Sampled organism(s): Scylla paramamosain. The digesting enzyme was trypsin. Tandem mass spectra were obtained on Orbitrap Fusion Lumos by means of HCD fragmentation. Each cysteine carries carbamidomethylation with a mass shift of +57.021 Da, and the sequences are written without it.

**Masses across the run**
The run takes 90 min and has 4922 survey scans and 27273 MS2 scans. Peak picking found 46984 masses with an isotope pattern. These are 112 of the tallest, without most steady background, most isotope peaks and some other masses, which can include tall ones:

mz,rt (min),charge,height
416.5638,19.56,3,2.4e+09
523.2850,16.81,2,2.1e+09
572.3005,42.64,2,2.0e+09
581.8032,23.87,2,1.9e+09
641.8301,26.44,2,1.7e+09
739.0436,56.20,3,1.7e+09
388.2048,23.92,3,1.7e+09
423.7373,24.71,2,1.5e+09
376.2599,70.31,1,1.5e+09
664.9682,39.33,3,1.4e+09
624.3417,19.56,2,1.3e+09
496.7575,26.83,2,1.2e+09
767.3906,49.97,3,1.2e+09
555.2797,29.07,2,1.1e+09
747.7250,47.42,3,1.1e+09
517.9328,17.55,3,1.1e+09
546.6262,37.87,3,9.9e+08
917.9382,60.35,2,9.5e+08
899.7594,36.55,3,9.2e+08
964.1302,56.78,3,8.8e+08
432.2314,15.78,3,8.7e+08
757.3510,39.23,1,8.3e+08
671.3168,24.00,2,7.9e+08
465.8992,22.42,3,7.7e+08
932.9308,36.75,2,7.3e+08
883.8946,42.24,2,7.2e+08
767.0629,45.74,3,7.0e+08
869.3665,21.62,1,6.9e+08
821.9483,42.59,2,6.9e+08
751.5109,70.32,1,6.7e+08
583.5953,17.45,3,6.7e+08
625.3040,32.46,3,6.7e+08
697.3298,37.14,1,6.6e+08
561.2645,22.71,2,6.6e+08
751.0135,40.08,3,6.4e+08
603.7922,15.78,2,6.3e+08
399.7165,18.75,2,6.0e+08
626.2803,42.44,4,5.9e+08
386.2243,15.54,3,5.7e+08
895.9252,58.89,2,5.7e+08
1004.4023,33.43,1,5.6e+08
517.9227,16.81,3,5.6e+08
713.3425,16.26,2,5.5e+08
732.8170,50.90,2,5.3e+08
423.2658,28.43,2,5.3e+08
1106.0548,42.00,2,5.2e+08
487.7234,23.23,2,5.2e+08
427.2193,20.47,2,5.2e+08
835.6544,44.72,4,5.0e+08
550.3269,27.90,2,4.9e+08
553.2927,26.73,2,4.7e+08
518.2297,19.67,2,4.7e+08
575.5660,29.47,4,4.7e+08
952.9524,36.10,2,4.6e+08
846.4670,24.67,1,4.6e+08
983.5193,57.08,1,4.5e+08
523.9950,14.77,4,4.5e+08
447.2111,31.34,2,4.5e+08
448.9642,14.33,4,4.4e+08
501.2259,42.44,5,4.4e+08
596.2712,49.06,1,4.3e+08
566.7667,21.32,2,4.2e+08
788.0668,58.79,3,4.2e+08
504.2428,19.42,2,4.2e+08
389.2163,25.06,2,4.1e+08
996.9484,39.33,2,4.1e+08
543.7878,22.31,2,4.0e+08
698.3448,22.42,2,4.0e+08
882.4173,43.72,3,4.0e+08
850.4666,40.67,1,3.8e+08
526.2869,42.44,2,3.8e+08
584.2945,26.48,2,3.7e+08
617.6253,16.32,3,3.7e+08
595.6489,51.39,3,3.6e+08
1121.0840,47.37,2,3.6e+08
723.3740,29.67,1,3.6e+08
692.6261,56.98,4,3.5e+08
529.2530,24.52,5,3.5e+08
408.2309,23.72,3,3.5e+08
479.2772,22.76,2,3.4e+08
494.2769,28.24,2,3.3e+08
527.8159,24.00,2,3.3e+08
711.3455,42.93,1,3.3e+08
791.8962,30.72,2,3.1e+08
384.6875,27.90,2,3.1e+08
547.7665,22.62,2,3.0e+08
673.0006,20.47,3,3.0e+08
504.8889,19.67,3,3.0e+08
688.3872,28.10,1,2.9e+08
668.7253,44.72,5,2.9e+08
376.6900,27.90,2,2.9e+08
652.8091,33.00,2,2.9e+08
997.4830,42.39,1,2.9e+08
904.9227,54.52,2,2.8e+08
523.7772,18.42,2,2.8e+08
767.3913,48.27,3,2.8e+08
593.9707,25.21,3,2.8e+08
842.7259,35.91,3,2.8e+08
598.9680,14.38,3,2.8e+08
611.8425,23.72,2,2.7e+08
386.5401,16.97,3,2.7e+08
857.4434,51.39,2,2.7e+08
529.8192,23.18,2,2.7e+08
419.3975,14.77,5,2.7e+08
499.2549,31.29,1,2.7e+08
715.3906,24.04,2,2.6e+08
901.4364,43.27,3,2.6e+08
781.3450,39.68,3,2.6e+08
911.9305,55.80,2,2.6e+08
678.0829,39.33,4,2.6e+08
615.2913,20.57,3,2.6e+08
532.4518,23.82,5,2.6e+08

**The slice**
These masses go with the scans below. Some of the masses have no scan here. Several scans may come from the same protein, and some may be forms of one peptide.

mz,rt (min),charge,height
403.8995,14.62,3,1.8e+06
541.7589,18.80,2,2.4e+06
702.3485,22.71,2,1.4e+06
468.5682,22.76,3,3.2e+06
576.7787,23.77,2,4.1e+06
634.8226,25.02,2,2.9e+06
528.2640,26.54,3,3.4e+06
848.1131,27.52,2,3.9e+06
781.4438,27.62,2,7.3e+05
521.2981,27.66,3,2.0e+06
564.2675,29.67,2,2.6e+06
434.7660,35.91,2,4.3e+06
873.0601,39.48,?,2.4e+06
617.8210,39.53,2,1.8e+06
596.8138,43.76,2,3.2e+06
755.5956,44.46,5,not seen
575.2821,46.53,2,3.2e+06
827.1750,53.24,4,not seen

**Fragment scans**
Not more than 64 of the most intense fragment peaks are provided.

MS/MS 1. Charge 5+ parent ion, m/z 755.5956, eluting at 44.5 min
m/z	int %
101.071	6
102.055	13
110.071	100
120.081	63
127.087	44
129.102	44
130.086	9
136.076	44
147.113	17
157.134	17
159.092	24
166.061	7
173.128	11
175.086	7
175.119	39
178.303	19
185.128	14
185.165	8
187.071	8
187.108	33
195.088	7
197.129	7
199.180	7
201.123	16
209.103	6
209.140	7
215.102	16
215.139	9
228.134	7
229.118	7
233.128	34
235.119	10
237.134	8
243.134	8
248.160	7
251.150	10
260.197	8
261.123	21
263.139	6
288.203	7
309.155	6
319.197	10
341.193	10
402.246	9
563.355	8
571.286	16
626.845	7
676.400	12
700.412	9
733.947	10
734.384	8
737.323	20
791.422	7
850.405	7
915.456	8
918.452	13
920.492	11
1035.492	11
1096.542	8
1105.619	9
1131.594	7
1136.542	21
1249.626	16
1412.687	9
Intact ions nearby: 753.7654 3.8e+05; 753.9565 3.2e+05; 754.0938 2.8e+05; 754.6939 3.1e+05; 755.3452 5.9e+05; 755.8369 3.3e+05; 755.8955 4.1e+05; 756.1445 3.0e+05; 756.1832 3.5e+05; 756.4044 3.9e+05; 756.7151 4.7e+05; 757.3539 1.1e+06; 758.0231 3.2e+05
Ranked matches: unassigned

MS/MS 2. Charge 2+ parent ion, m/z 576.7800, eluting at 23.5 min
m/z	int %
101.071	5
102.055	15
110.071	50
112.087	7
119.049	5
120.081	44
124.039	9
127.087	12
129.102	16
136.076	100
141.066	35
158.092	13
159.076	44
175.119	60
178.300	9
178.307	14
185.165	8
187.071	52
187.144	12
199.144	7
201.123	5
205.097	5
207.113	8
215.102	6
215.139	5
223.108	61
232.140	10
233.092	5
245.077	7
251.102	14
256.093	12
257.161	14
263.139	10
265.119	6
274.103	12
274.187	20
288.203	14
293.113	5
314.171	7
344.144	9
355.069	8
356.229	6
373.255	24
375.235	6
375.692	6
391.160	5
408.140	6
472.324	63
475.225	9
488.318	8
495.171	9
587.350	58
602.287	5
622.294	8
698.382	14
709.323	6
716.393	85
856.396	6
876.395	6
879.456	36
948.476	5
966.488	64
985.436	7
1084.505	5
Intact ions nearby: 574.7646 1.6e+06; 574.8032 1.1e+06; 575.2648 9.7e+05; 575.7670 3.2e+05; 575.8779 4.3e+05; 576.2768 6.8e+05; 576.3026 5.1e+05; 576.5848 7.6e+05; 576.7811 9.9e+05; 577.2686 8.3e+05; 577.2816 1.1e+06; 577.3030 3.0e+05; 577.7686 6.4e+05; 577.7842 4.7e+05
Ranked matches:
1. GESYEDVVVR (0.99)
Ion assignments: Imm-E (102.055), Imm-R-NH3 (112.087), Imm-Y (136.076), y1-NH3 (158.092), a2 (159.076), y1 (175.119), b2 (187.071), int. VV (199.144), int. DV (215.102), int. SY-CO (223.108), int. SY-H2O (233.092), int. ED (245.077), int. SY (251.102), b3-H2O (256.093), y2-NH3 (257.161), int. YE-CO (265.119), b3 (274.103), y2 (274.187), int. YE (293.113), int. DVV (314.171), int. EDV (344.144), y3-NH3 (356.229), y3 (373.255), int. YED (408.140), y4 (472.324), int. SYED (495.171), y5 (587.350), y6-H2O (698.382), y6 (716.393), y7 (879.456), y8-H2O (948.476), y8 (966.488)

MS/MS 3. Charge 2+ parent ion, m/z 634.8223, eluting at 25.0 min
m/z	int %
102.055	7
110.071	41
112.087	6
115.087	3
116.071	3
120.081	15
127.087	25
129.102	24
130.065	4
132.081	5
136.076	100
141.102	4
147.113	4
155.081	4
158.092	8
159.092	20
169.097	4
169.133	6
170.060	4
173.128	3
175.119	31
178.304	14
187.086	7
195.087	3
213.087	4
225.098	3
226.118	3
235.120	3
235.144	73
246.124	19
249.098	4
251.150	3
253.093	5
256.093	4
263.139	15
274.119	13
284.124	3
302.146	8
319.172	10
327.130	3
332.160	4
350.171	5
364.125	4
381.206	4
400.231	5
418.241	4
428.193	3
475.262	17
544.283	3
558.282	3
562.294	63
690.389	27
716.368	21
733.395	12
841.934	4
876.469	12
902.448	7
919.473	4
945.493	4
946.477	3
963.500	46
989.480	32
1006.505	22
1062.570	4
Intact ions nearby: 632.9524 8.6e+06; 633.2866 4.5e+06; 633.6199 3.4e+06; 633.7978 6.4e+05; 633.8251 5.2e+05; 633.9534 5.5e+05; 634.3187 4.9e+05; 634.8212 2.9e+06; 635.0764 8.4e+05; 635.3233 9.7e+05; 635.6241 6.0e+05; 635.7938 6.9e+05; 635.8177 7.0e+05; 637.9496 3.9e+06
Ranked matches:
1. YVSWK[Carbamyl]SGVGSR (0.90)
Ion assignments: Imm-R-NH3 (112.087), Imm-Y (136.076), y1-NH3 (158.092), Imm-W (159.092), y1 (175.119), a2 (235.144), int. SW-CO (246.124), b2 (263.139), int. SW (274.119), y3-NH3 (302.146), y3 (319.172), b3-H2O (332.160), b3 (350.171), y4-H2O (400.231), y4 (418.241), y5 (475.262), y6-H2O (544.283), y6 (562.294), y7-NH3 (716.368), y7 (733.395), y8-NH3 (902.448), y8 (919.473), b9-H2O (989.480), y9 (1006.505)

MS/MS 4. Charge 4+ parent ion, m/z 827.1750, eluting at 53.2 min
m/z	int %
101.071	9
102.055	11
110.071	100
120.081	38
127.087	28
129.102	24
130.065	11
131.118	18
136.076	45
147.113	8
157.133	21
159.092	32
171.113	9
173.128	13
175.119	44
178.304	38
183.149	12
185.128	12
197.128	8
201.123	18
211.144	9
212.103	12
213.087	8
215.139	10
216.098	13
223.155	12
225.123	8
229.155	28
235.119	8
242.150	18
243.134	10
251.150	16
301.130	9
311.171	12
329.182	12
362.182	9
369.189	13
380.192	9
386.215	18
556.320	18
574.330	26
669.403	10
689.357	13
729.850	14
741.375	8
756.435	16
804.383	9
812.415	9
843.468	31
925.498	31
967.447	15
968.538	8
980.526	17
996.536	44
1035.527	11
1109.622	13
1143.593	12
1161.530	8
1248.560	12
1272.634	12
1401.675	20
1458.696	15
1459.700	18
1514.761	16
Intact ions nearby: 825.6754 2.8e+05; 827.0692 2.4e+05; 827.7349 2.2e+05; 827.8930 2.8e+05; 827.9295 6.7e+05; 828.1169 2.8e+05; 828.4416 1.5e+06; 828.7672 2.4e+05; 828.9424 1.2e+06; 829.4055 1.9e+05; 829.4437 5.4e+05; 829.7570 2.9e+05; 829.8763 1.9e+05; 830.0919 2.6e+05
Ranked matches: no confident match

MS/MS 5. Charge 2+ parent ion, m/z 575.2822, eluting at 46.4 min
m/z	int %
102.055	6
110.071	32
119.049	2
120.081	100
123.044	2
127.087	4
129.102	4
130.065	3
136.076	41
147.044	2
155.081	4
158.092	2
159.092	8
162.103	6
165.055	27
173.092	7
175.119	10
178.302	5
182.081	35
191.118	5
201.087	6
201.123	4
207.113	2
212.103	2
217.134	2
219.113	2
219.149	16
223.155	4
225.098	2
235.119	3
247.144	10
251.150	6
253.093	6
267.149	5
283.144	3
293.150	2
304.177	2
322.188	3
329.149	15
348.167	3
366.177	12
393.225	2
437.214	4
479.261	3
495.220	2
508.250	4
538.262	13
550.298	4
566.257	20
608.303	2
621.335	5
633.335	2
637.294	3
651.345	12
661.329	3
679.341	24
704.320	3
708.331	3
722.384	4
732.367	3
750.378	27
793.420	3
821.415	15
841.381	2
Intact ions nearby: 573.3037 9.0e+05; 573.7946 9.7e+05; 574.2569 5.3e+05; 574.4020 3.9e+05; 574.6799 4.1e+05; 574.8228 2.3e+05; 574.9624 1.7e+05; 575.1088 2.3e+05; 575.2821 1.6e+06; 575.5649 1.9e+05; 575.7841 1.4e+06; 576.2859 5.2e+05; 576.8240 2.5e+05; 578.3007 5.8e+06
Ranked matches:
1. AELDHLAAFY (0.99)
Ion assignments: Imm-E (102.055), Imm-H (110.071), Imm-F (120.081), Imm-Y (136.076), a2 (173.092), y1 (182.081), int. AF-CO (191.118), b2 (201.087), int. AF (219.113), int. HL-CO (223.155), int. DH-CO (225.098), int. HL (251.150), int. DH (253.093), int. HLA (322.188), y2 (329.149), int. LDH (366.177), int. HLAA (393.225), int. DHLA (437.214), int. LDHL (479.261), int. ELDH (495.220), a5 (538.262), b5 (566.257), a6 (651.345), b6-H2O (661.329), b6 (679.341), a7 (722.384), b7-H2O (732.367), b7 (750.378), a8 (793.420), b8 (821.415)

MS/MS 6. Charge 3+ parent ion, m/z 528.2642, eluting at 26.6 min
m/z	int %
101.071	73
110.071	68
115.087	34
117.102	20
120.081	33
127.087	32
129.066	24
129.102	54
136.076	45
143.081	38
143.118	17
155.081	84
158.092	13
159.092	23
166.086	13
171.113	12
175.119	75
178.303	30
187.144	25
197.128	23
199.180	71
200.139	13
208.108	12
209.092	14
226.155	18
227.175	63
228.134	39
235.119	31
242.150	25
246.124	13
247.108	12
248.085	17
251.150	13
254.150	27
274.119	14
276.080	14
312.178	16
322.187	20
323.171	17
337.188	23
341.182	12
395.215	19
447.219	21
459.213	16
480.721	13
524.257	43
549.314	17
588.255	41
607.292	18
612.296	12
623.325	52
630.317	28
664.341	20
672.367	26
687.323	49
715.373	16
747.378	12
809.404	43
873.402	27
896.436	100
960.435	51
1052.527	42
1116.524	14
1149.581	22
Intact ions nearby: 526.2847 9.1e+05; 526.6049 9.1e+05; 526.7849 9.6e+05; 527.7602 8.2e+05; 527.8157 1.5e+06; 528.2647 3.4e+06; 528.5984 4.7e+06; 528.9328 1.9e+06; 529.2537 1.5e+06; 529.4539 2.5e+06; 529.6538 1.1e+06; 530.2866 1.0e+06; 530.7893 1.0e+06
Ranked matches:
1. AAVQPGVSWVEM[Oxidation]HR (0.99)
Ion assignments: Imm-Q (101.071), Imm-H (110.071), a2 (115.087), b2 (143.081), y1-NH3 (158.092), Imm-W (159.092), y1 (175.119), b3 (242.150), int. PGV (254.150), y2 (312.178), int. PGVS (341.182), y3-CH4SO (395.215), y3 (459.213), y7(2+) (480.721), y4-CH4SO (524.257), y4 (588.255), y10(2+) (607.292), y5-CH4SO (623.325), y5 (687.323), y6-CH4SO (809.404), y6 (873.402), y7-CH4SO (896.436), y7 (960.435), y9-CH4SO (1052.527), y9 (1116.524), y10-CH4SO (1149.581)

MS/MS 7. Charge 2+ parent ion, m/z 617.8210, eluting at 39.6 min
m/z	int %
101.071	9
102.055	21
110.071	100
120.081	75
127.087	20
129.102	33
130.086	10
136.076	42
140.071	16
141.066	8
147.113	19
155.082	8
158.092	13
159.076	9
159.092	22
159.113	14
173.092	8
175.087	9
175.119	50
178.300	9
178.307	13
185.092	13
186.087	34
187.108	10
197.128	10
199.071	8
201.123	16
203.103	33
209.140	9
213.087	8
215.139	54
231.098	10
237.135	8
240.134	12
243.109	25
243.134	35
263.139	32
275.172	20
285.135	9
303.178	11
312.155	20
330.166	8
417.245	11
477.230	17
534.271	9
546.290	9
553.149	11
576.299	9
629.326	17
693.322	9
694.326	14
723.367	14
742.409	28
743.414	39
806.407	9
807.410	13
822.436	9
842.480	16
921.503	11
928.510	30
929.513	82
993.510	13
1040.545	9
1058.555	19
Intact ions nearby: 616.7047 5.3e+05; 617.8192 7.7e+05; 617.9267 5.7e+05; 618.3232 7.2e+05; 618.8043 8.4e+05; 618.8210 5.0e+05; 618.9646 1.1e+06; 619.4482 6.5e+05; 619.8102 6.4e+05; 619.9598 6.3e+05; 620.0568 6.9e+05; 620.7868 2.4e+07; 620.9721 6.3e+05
Ranked matches:
1. LESVIM[Oxidation]ELER (0.99)
Ion assignments: Imm-E (102.055), y1-NH3 (158.092), y1 (175.119), a2 (215.139), b2 (243.134), b3-H2O (312.155), b3 (330.166), y3 (417.245), y4 (546.290), y5-CH4SO (629.326), y5 (693.322), y6-CH4SO (742.409), y6 (806.407), y8-CH4SO (928.510)
Likely also present: TEGM[Oxidation]DFHVVVFVSDGAK/3 at m/z 618.63, with y1 (147.113), b2 (231.098), y3 (275.172), y5 (477.230), y6 (576.299), y7 (723.367), y8 (822.436), y9 (921.503)

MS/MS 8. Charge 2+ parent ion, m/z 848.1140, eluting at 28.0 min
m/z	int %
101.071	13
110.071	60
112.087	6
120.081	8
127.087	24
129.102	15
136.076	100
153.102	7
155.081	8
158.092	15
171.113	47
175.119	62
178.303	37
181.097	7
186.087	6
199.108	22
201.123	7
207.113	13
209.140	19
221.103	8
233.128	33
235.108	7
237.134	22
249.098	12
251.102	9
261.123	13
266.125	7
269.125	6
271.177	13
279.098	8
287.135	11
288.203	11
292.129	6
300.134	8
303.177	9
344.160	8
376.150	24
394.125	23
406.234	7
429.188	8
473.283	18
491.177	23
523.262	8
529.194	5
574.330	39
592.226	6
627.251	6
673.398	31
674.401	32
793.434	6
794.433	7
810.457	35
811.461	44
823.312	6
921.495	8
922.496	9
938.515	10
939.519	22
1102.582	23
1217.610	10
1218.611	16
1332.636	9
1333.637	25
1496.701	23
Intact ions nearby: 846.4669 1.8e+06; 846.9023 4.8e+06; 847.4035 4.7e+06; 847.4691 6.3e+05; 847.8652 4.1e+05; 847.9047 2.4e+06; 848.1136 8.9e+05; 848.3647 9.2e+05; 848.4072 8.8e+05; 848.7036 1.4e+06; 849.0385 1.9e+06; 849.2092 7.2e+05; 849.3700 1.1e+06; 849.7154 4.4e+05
Ranked matches: not identified
Part of the spectrum fits: TPYDDYQHVTGQLR/2 at m/z 846.90, with y1 (175.119), b2 (199.108), y2 (288.203), y4 (473.283), y5 (574.330), b5 (592.226), y6 (673.398), y7 (810.457), y8 (938.515)

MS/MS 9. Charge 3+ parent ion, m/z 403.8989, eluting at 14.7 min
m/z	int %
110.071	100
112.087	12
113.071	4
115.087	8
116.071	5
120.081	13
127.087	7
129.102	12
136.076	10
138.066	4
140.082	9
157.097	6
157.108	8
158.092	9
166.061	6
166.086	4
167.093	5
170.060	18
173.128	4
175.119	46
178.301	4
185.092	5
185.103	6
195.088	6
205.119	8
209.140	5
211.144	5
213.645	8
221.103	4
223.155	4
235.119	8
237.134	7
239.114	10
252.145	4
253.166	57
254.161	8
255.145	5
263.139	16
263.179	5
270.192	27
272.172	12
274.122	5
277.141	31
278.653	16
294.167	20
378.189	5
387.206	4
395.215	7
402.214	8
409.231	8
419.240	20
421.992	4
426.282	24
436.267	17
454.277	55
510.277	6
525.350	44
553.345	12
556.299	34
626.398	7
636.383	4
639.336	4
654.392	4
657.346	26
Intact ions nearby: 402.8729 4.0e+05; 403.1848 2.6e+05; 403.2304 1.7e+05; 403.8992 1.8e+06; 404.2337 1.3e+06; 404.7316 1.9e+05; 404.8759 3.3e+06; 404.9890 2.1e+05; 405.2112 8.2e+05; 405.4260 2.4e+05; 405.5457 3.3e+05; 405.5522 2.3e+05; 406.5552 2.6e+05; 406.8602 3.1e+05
Ranked matches:
1. IRPSVTHRPF (0.99)
Ion assignments: Imm-H (110.071), Imm-R-NH3 (112.087), Imm-F (120.081), b2-NH3(2+) (127.087), int. PS-CO (157.097), y1 (166.086), b3-H2O(2+) (175.119), int. PS (185.092), int. TH-H2O (221.103), int. TH (239.114), b2-NH3 (253.166), int. RP (254.161), y2 (263.139), b2 (270.192), y4(2+) (278.653), int. HR (294.167), int. THR (395.215), y3-NH3 (402.214), y3 (419.240), a4 (426.282), b4-H2O (436.267), b4 (454.277), a5 (525.350), b5 (553.345), y4 (556.299), a6 (626.398), b6-H2O (636.383), y5-H2O (639.336), b6 (654.392), y5 (657.346)

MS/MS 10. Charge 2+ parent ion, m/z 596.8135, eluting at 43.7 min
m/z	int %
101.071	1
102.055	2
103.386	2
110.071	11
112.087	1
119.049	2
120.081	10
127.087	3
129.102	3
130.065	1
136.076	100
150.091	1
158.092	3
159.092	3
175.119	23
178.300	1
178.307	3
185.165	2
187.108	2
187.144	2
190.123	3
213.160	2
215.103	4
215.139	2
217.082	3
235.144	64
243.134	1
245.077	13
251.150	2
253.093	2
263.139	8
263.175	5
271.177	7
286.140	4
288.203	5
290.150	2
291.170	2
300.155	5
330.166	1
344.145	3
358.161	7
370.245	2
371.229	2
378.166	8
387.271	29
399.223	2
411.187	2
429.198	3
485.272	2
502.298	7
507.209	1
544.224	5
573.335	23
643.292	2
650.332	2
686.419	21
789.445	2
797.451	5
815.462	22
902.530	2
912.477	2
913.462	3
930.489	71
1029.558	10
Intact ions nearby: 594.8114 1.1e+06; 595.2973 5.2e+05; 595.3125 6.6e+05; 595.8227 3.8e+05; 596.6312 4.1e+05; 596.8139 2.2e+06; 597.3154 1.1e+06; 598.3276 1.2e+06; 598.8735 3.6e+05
Ranked matches:
1. YVDEIADVLR (0.99)
Ion assignments: Imm-E (102.055), Imm-R-NH3 (112.087), Imm-Y (136.076), y1-NH3 (158.092), y1 (175.119), int. VL-CO (185.165), int. VD-CO (187.108), int. VL (213.160), int. VD (215.103), int. EI-CO (215.139), int. DE-CO (217.082), a2 (235.144), int. EI (243.134), int. DE (245.077), b2 (263.139), y2-NH3 (271.177), int. ADV (286.140), y2 (288.203), int. IAD (300.155), int. VDE (344.145), int. DEI (358.161), y3-NH3 (370.245), b3 (378.166), y3 (387.271), int. IADV (399.223), int. DEIA (429.198), y4-NH3 (485.272), y4 (502.298), b4 (507.209), y5 (573.335), y6 (686.419), y7-H2O (797.451), y7 (815.462), y8-H2O (912.477), y8-NH3 (913.462), y8 (930.489), y9 (1029.558)

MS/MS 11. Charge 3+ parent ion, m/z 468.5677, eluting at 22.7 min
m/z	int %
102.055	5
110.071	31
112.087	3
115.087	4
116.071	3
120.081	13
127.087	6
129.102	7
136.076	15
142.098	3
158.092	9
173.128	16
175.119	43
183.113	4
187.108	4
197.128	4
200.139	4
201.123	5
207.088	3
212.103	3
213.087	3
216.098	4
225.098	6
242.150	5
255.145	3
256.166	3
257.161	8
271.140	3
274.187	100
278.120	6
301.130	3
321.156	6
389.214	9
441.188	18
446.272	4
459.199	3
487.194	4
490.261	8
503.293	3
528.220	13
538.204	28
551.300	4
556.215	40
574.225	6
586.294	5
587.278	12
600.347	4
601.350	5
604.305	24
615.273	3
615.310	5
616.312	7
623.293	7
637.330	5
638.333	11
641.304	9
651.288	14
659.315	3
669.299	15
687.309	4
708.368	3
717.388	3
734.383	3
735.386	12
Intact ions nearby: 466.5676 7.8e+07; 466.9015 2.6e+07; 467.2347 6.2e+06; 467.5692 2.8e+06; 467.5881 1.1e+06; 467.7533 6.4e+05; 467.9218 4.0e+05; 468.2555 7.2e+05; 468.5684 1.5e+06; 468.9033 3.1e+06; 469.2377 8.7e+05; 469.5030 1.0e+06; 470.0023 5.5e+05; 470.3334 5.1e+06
Ranked matches:
1. EGYHSLINTDVR (0.99)
Ion assignments: a1 (102.055), Imm-H (110.071), Imm-R-NH3 (112.087), Imm-Y (136.076), y1-NH3 (158.092), int. SL-CO (173.128), y1 (175.119), int. SL-H2O (183.113), int. SL (201.123), int. HS-H2O (207.088), int. NT (216.098), int. HS (225.098), y2-NH3 (257.161), y2 (274.187), int. YH (301.130), y3 (389.214), a4 (459.199), b4 (487.194), y4 (490.261), b5-H2O (556.215), b5 (574.225), y5-H2O (586.294), y5-NH3 (587.278), y5 (604.305), a6 (659.315), b6-H2O (669.299), b6 (687.309), y6 (717.388)

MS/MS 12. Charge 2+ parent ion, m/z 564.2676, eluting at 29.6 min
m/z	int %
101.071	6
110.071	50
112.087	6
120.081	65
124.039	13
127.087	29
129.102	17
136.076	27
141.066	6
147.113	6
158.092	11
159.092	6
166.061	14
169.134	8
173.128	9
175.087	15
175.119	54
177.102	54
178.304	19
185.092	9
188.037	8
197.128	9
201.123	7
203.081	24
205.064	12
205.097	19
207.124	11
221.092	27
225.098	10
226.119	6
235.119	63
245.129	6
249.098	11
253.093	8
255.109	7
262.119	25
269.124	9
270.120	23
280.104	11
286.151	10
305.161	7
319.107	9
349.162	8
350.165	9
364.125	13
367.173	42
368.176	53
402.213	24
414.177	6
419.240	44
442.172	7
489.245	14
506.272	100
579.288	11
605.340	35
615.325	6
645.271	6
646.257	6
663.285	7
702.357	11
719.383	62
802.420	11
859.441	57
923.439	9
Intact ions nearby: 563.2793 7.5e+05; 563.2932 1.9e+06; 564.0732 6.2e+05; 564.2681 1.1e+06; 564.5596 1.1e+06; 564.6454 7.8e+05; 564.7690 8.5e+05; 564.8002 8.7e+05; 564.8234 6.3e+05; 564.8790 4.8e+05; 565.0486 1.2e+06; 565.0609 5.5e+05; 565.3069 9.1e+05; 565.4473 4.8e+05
Ranked matches:
1. GFGM[Oxidation]NVSPFR (0.99)
Ion assignments: Imm-R-NH3 (112.087), Imm-F (120.081), y1-NH3 (158.092), y1 (175.119), a2 (177.102), int. SP (185.092), int. GM[Oxidation] (205.064), b2 (205.097), int. PF (245.129), b3 (262.119), y2-NH3 (305.161), int. GM[Oxidation]N (319.107), y3-NH3 (402.213), y3 (419.240), y4-NH3 (489.245), y4 (506.272), y5 (605.340), y6-NH3 (702.357), y6 (719.383), y7-CH4SO (802.420), y8-CH4SO (859.441), y8 (923.439)

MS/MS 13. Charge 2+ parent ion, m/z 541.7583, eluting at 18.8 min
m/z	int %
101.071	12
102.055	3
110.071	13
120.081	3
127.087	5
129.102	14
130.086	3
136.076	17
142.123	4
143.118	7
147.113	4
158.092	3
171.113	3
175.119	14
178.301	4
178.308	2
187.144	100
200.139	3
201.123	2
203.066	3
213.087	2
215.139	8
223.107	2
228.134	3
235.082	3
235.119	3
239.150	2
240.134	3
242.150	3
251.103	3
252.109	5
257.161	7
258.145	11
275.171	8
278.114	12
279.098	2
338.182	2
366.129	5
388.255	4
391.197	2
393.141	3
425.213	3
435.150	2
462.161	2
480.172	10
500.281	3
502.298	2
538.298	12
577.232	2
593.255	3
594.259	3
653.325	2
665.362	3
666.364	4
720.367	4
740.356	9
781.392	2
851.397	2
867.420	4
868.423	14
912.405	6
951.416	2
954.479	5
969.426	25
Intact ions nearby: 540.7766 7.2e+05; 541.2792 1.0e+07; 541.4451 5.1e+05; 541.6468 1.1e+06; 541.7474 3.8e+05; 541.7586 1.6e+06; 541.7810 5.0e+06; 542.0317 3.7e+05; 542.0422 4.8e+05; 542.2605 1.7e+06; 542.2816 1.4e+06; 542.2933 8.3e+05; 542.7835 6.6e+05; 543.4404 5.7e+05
Ranked matches:
1. IGGDSDLSYR (0.99)
Ion assignments: Imm-Y (136.076), a2 (143.118), y1-NH3 (158.092), b2 (171.113), y1 (175.119), a3 (200.139), b3 (228.134), y2 (338.182), y3 (425.213), y4 (538.298), y5 (653.325), y6 (740.356), y8 (912.405), y9-H2O (951.416), y9 (969.426)

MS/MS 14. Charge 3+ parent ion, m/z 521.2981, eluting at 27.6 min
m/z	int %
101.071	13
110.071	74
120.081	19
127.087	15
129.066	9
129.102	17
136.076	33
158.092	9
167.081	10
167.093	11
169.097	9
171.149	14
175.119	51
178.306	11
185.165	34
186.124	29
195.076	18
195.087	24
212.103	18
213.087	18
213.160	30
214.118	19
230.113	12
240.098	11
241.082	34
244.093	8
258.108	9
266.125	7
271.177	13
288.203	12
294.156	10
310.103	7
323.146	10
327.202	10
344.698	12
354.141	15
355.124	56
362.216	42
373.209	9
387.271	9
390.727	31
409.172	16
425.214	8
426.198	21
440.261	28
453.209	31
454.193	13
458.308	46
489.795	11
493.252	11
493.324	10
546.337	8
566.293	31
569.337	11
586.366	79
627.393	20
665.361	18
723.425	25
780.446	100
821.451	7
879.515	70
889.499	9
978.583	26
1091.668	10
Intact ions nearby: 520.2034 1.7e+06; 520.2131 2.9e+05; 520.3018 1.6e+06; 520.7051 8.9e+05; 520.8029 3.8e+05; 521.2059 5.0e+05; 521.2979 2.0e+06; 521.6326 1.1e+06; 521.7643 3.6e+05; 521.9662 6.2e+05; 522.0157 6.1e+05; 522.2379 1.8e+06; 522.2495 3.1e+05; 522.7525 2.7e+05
Ranked matches:
1. QENVLVVGHQAVLR (0.99)
Ion assignments: a1 (101.071), Imm-H (110.071), y1-NH3 (158.092), int. GH-CO (167.093), y1 (175.119), int. VL-CO (185.165), int. NV-CO (186.124), int. GH (195.087), int. VL (213.160), int. NV (214.118), a2 (230.113), b2-H2O (240.098), b2-NH3 (241.082), int. EN (244.093), b2 (258.108), int. HQ (266.125), y2-NH3 (271.177), y2 (288.203), int. VGH (294.156), int. GHQ (323.146), int. NVL (327.202), b3-H2O (354.141), b3-NH3 (355.124), y6(2+) (362.216), y3 (387.271), y7(2+) (390.727), y8(2+) (440.261), b4-H2O (453.209), b4-NH3 (454.193), y4 (458.308), y9(2+) (489.795), y10(2+) (546.337), b5-H2O (566.293), y5-NH3 (569.337), y5 (586.366), b6-H2O (665.361), y6 (723.425), y7 (780.446), b8-H2O (821.451), y8 (879.515), y9 (978.583), y10 (1091.668)

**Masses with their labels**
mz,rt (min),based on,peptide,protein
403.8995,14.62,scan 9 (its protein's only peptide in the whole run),IRPSVTHRPF,"Homogentisate 1,2-dioxygenase (A0AAW0SU86) (rests on one peptide)"
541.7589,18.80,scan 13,IGGDSDLSYR,6-phosphofructo-2-kinase domain-containing protein (A0AAW0UBQ6)
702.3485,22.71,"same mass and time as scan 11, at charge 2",EGYHSLINTDVR,Xylose isomerase (A0AAW0UMC4)
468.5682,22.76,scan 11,EGYHSLINTDVR,Xylose isomerase (A0AAW0UMC4)
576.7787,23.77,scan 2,GESYEDVVVR,6-phosphofructo-2-kinase domain-containing protein (A0AAW0UBQ6)
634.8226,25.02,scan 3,YVSWK[Carbamyl]SGVGSR,Xylose isomerase (A0AAW0UMC4)
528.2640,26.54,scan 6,AAVQPGVSWVEM[Oxidation]HR,Xaa-Pro dipeptidase (A0AAW0TG08)
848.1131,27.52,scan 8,unassigned,-
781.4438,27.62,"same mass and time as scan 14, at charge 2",QENVLVVGHQAVLR,6-phosphofructo-2-kinase domain-containing protein (A0AAW0UBQ6)
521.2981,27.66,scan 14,QENVLVVGHQAVLR,6-phosphofructo-2-kinase domain-containing protein (A0AAW0UBQ6)
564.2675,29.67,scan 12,GFGM[Oxidation]NVSPFR,RRM domain-containing protein (A0AAW0TDN0)
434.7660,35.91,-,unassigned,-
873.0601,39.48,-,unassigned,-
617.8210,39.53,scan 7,LESVIM[Oxidation]ELER,6-phosphofructo-2-kinase domain-containing protein (A0AAW0UBQ6)
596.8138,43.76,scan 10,YVDEIADVLR,Xaa-Pro dipeptidase (A0AAW0TG08)
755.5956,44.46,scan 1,unassigned,-
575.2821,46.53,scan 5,AELDHLAAFY,Xylose isomerase (A0AAW0UMC4)
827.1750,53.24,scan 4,unassigned,-

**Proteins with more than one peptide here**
- Scans 2, 7, 13 and 14: 4 peptides of 6-phosphofructo-2-kinase domain-containing protein (O3P69_005362, A0AAW0UBQ6). These scans cover residues 121-130 and 216-249 of its 322 residues.
- Scans 3, 5 and 11: 3 peptides of Xylose isomerase (O3P69_002991, A0AAW0UMC4). These scans cover residues 315-336 and 510-520 of its 559 residues.
- Scans 6 and 10: 2 peptides of Xaa-Pro dipeptidase (O3P69_010800, A0AAW0TG08). These scans cover residues 138-147 and 330-343 of its 515 residues.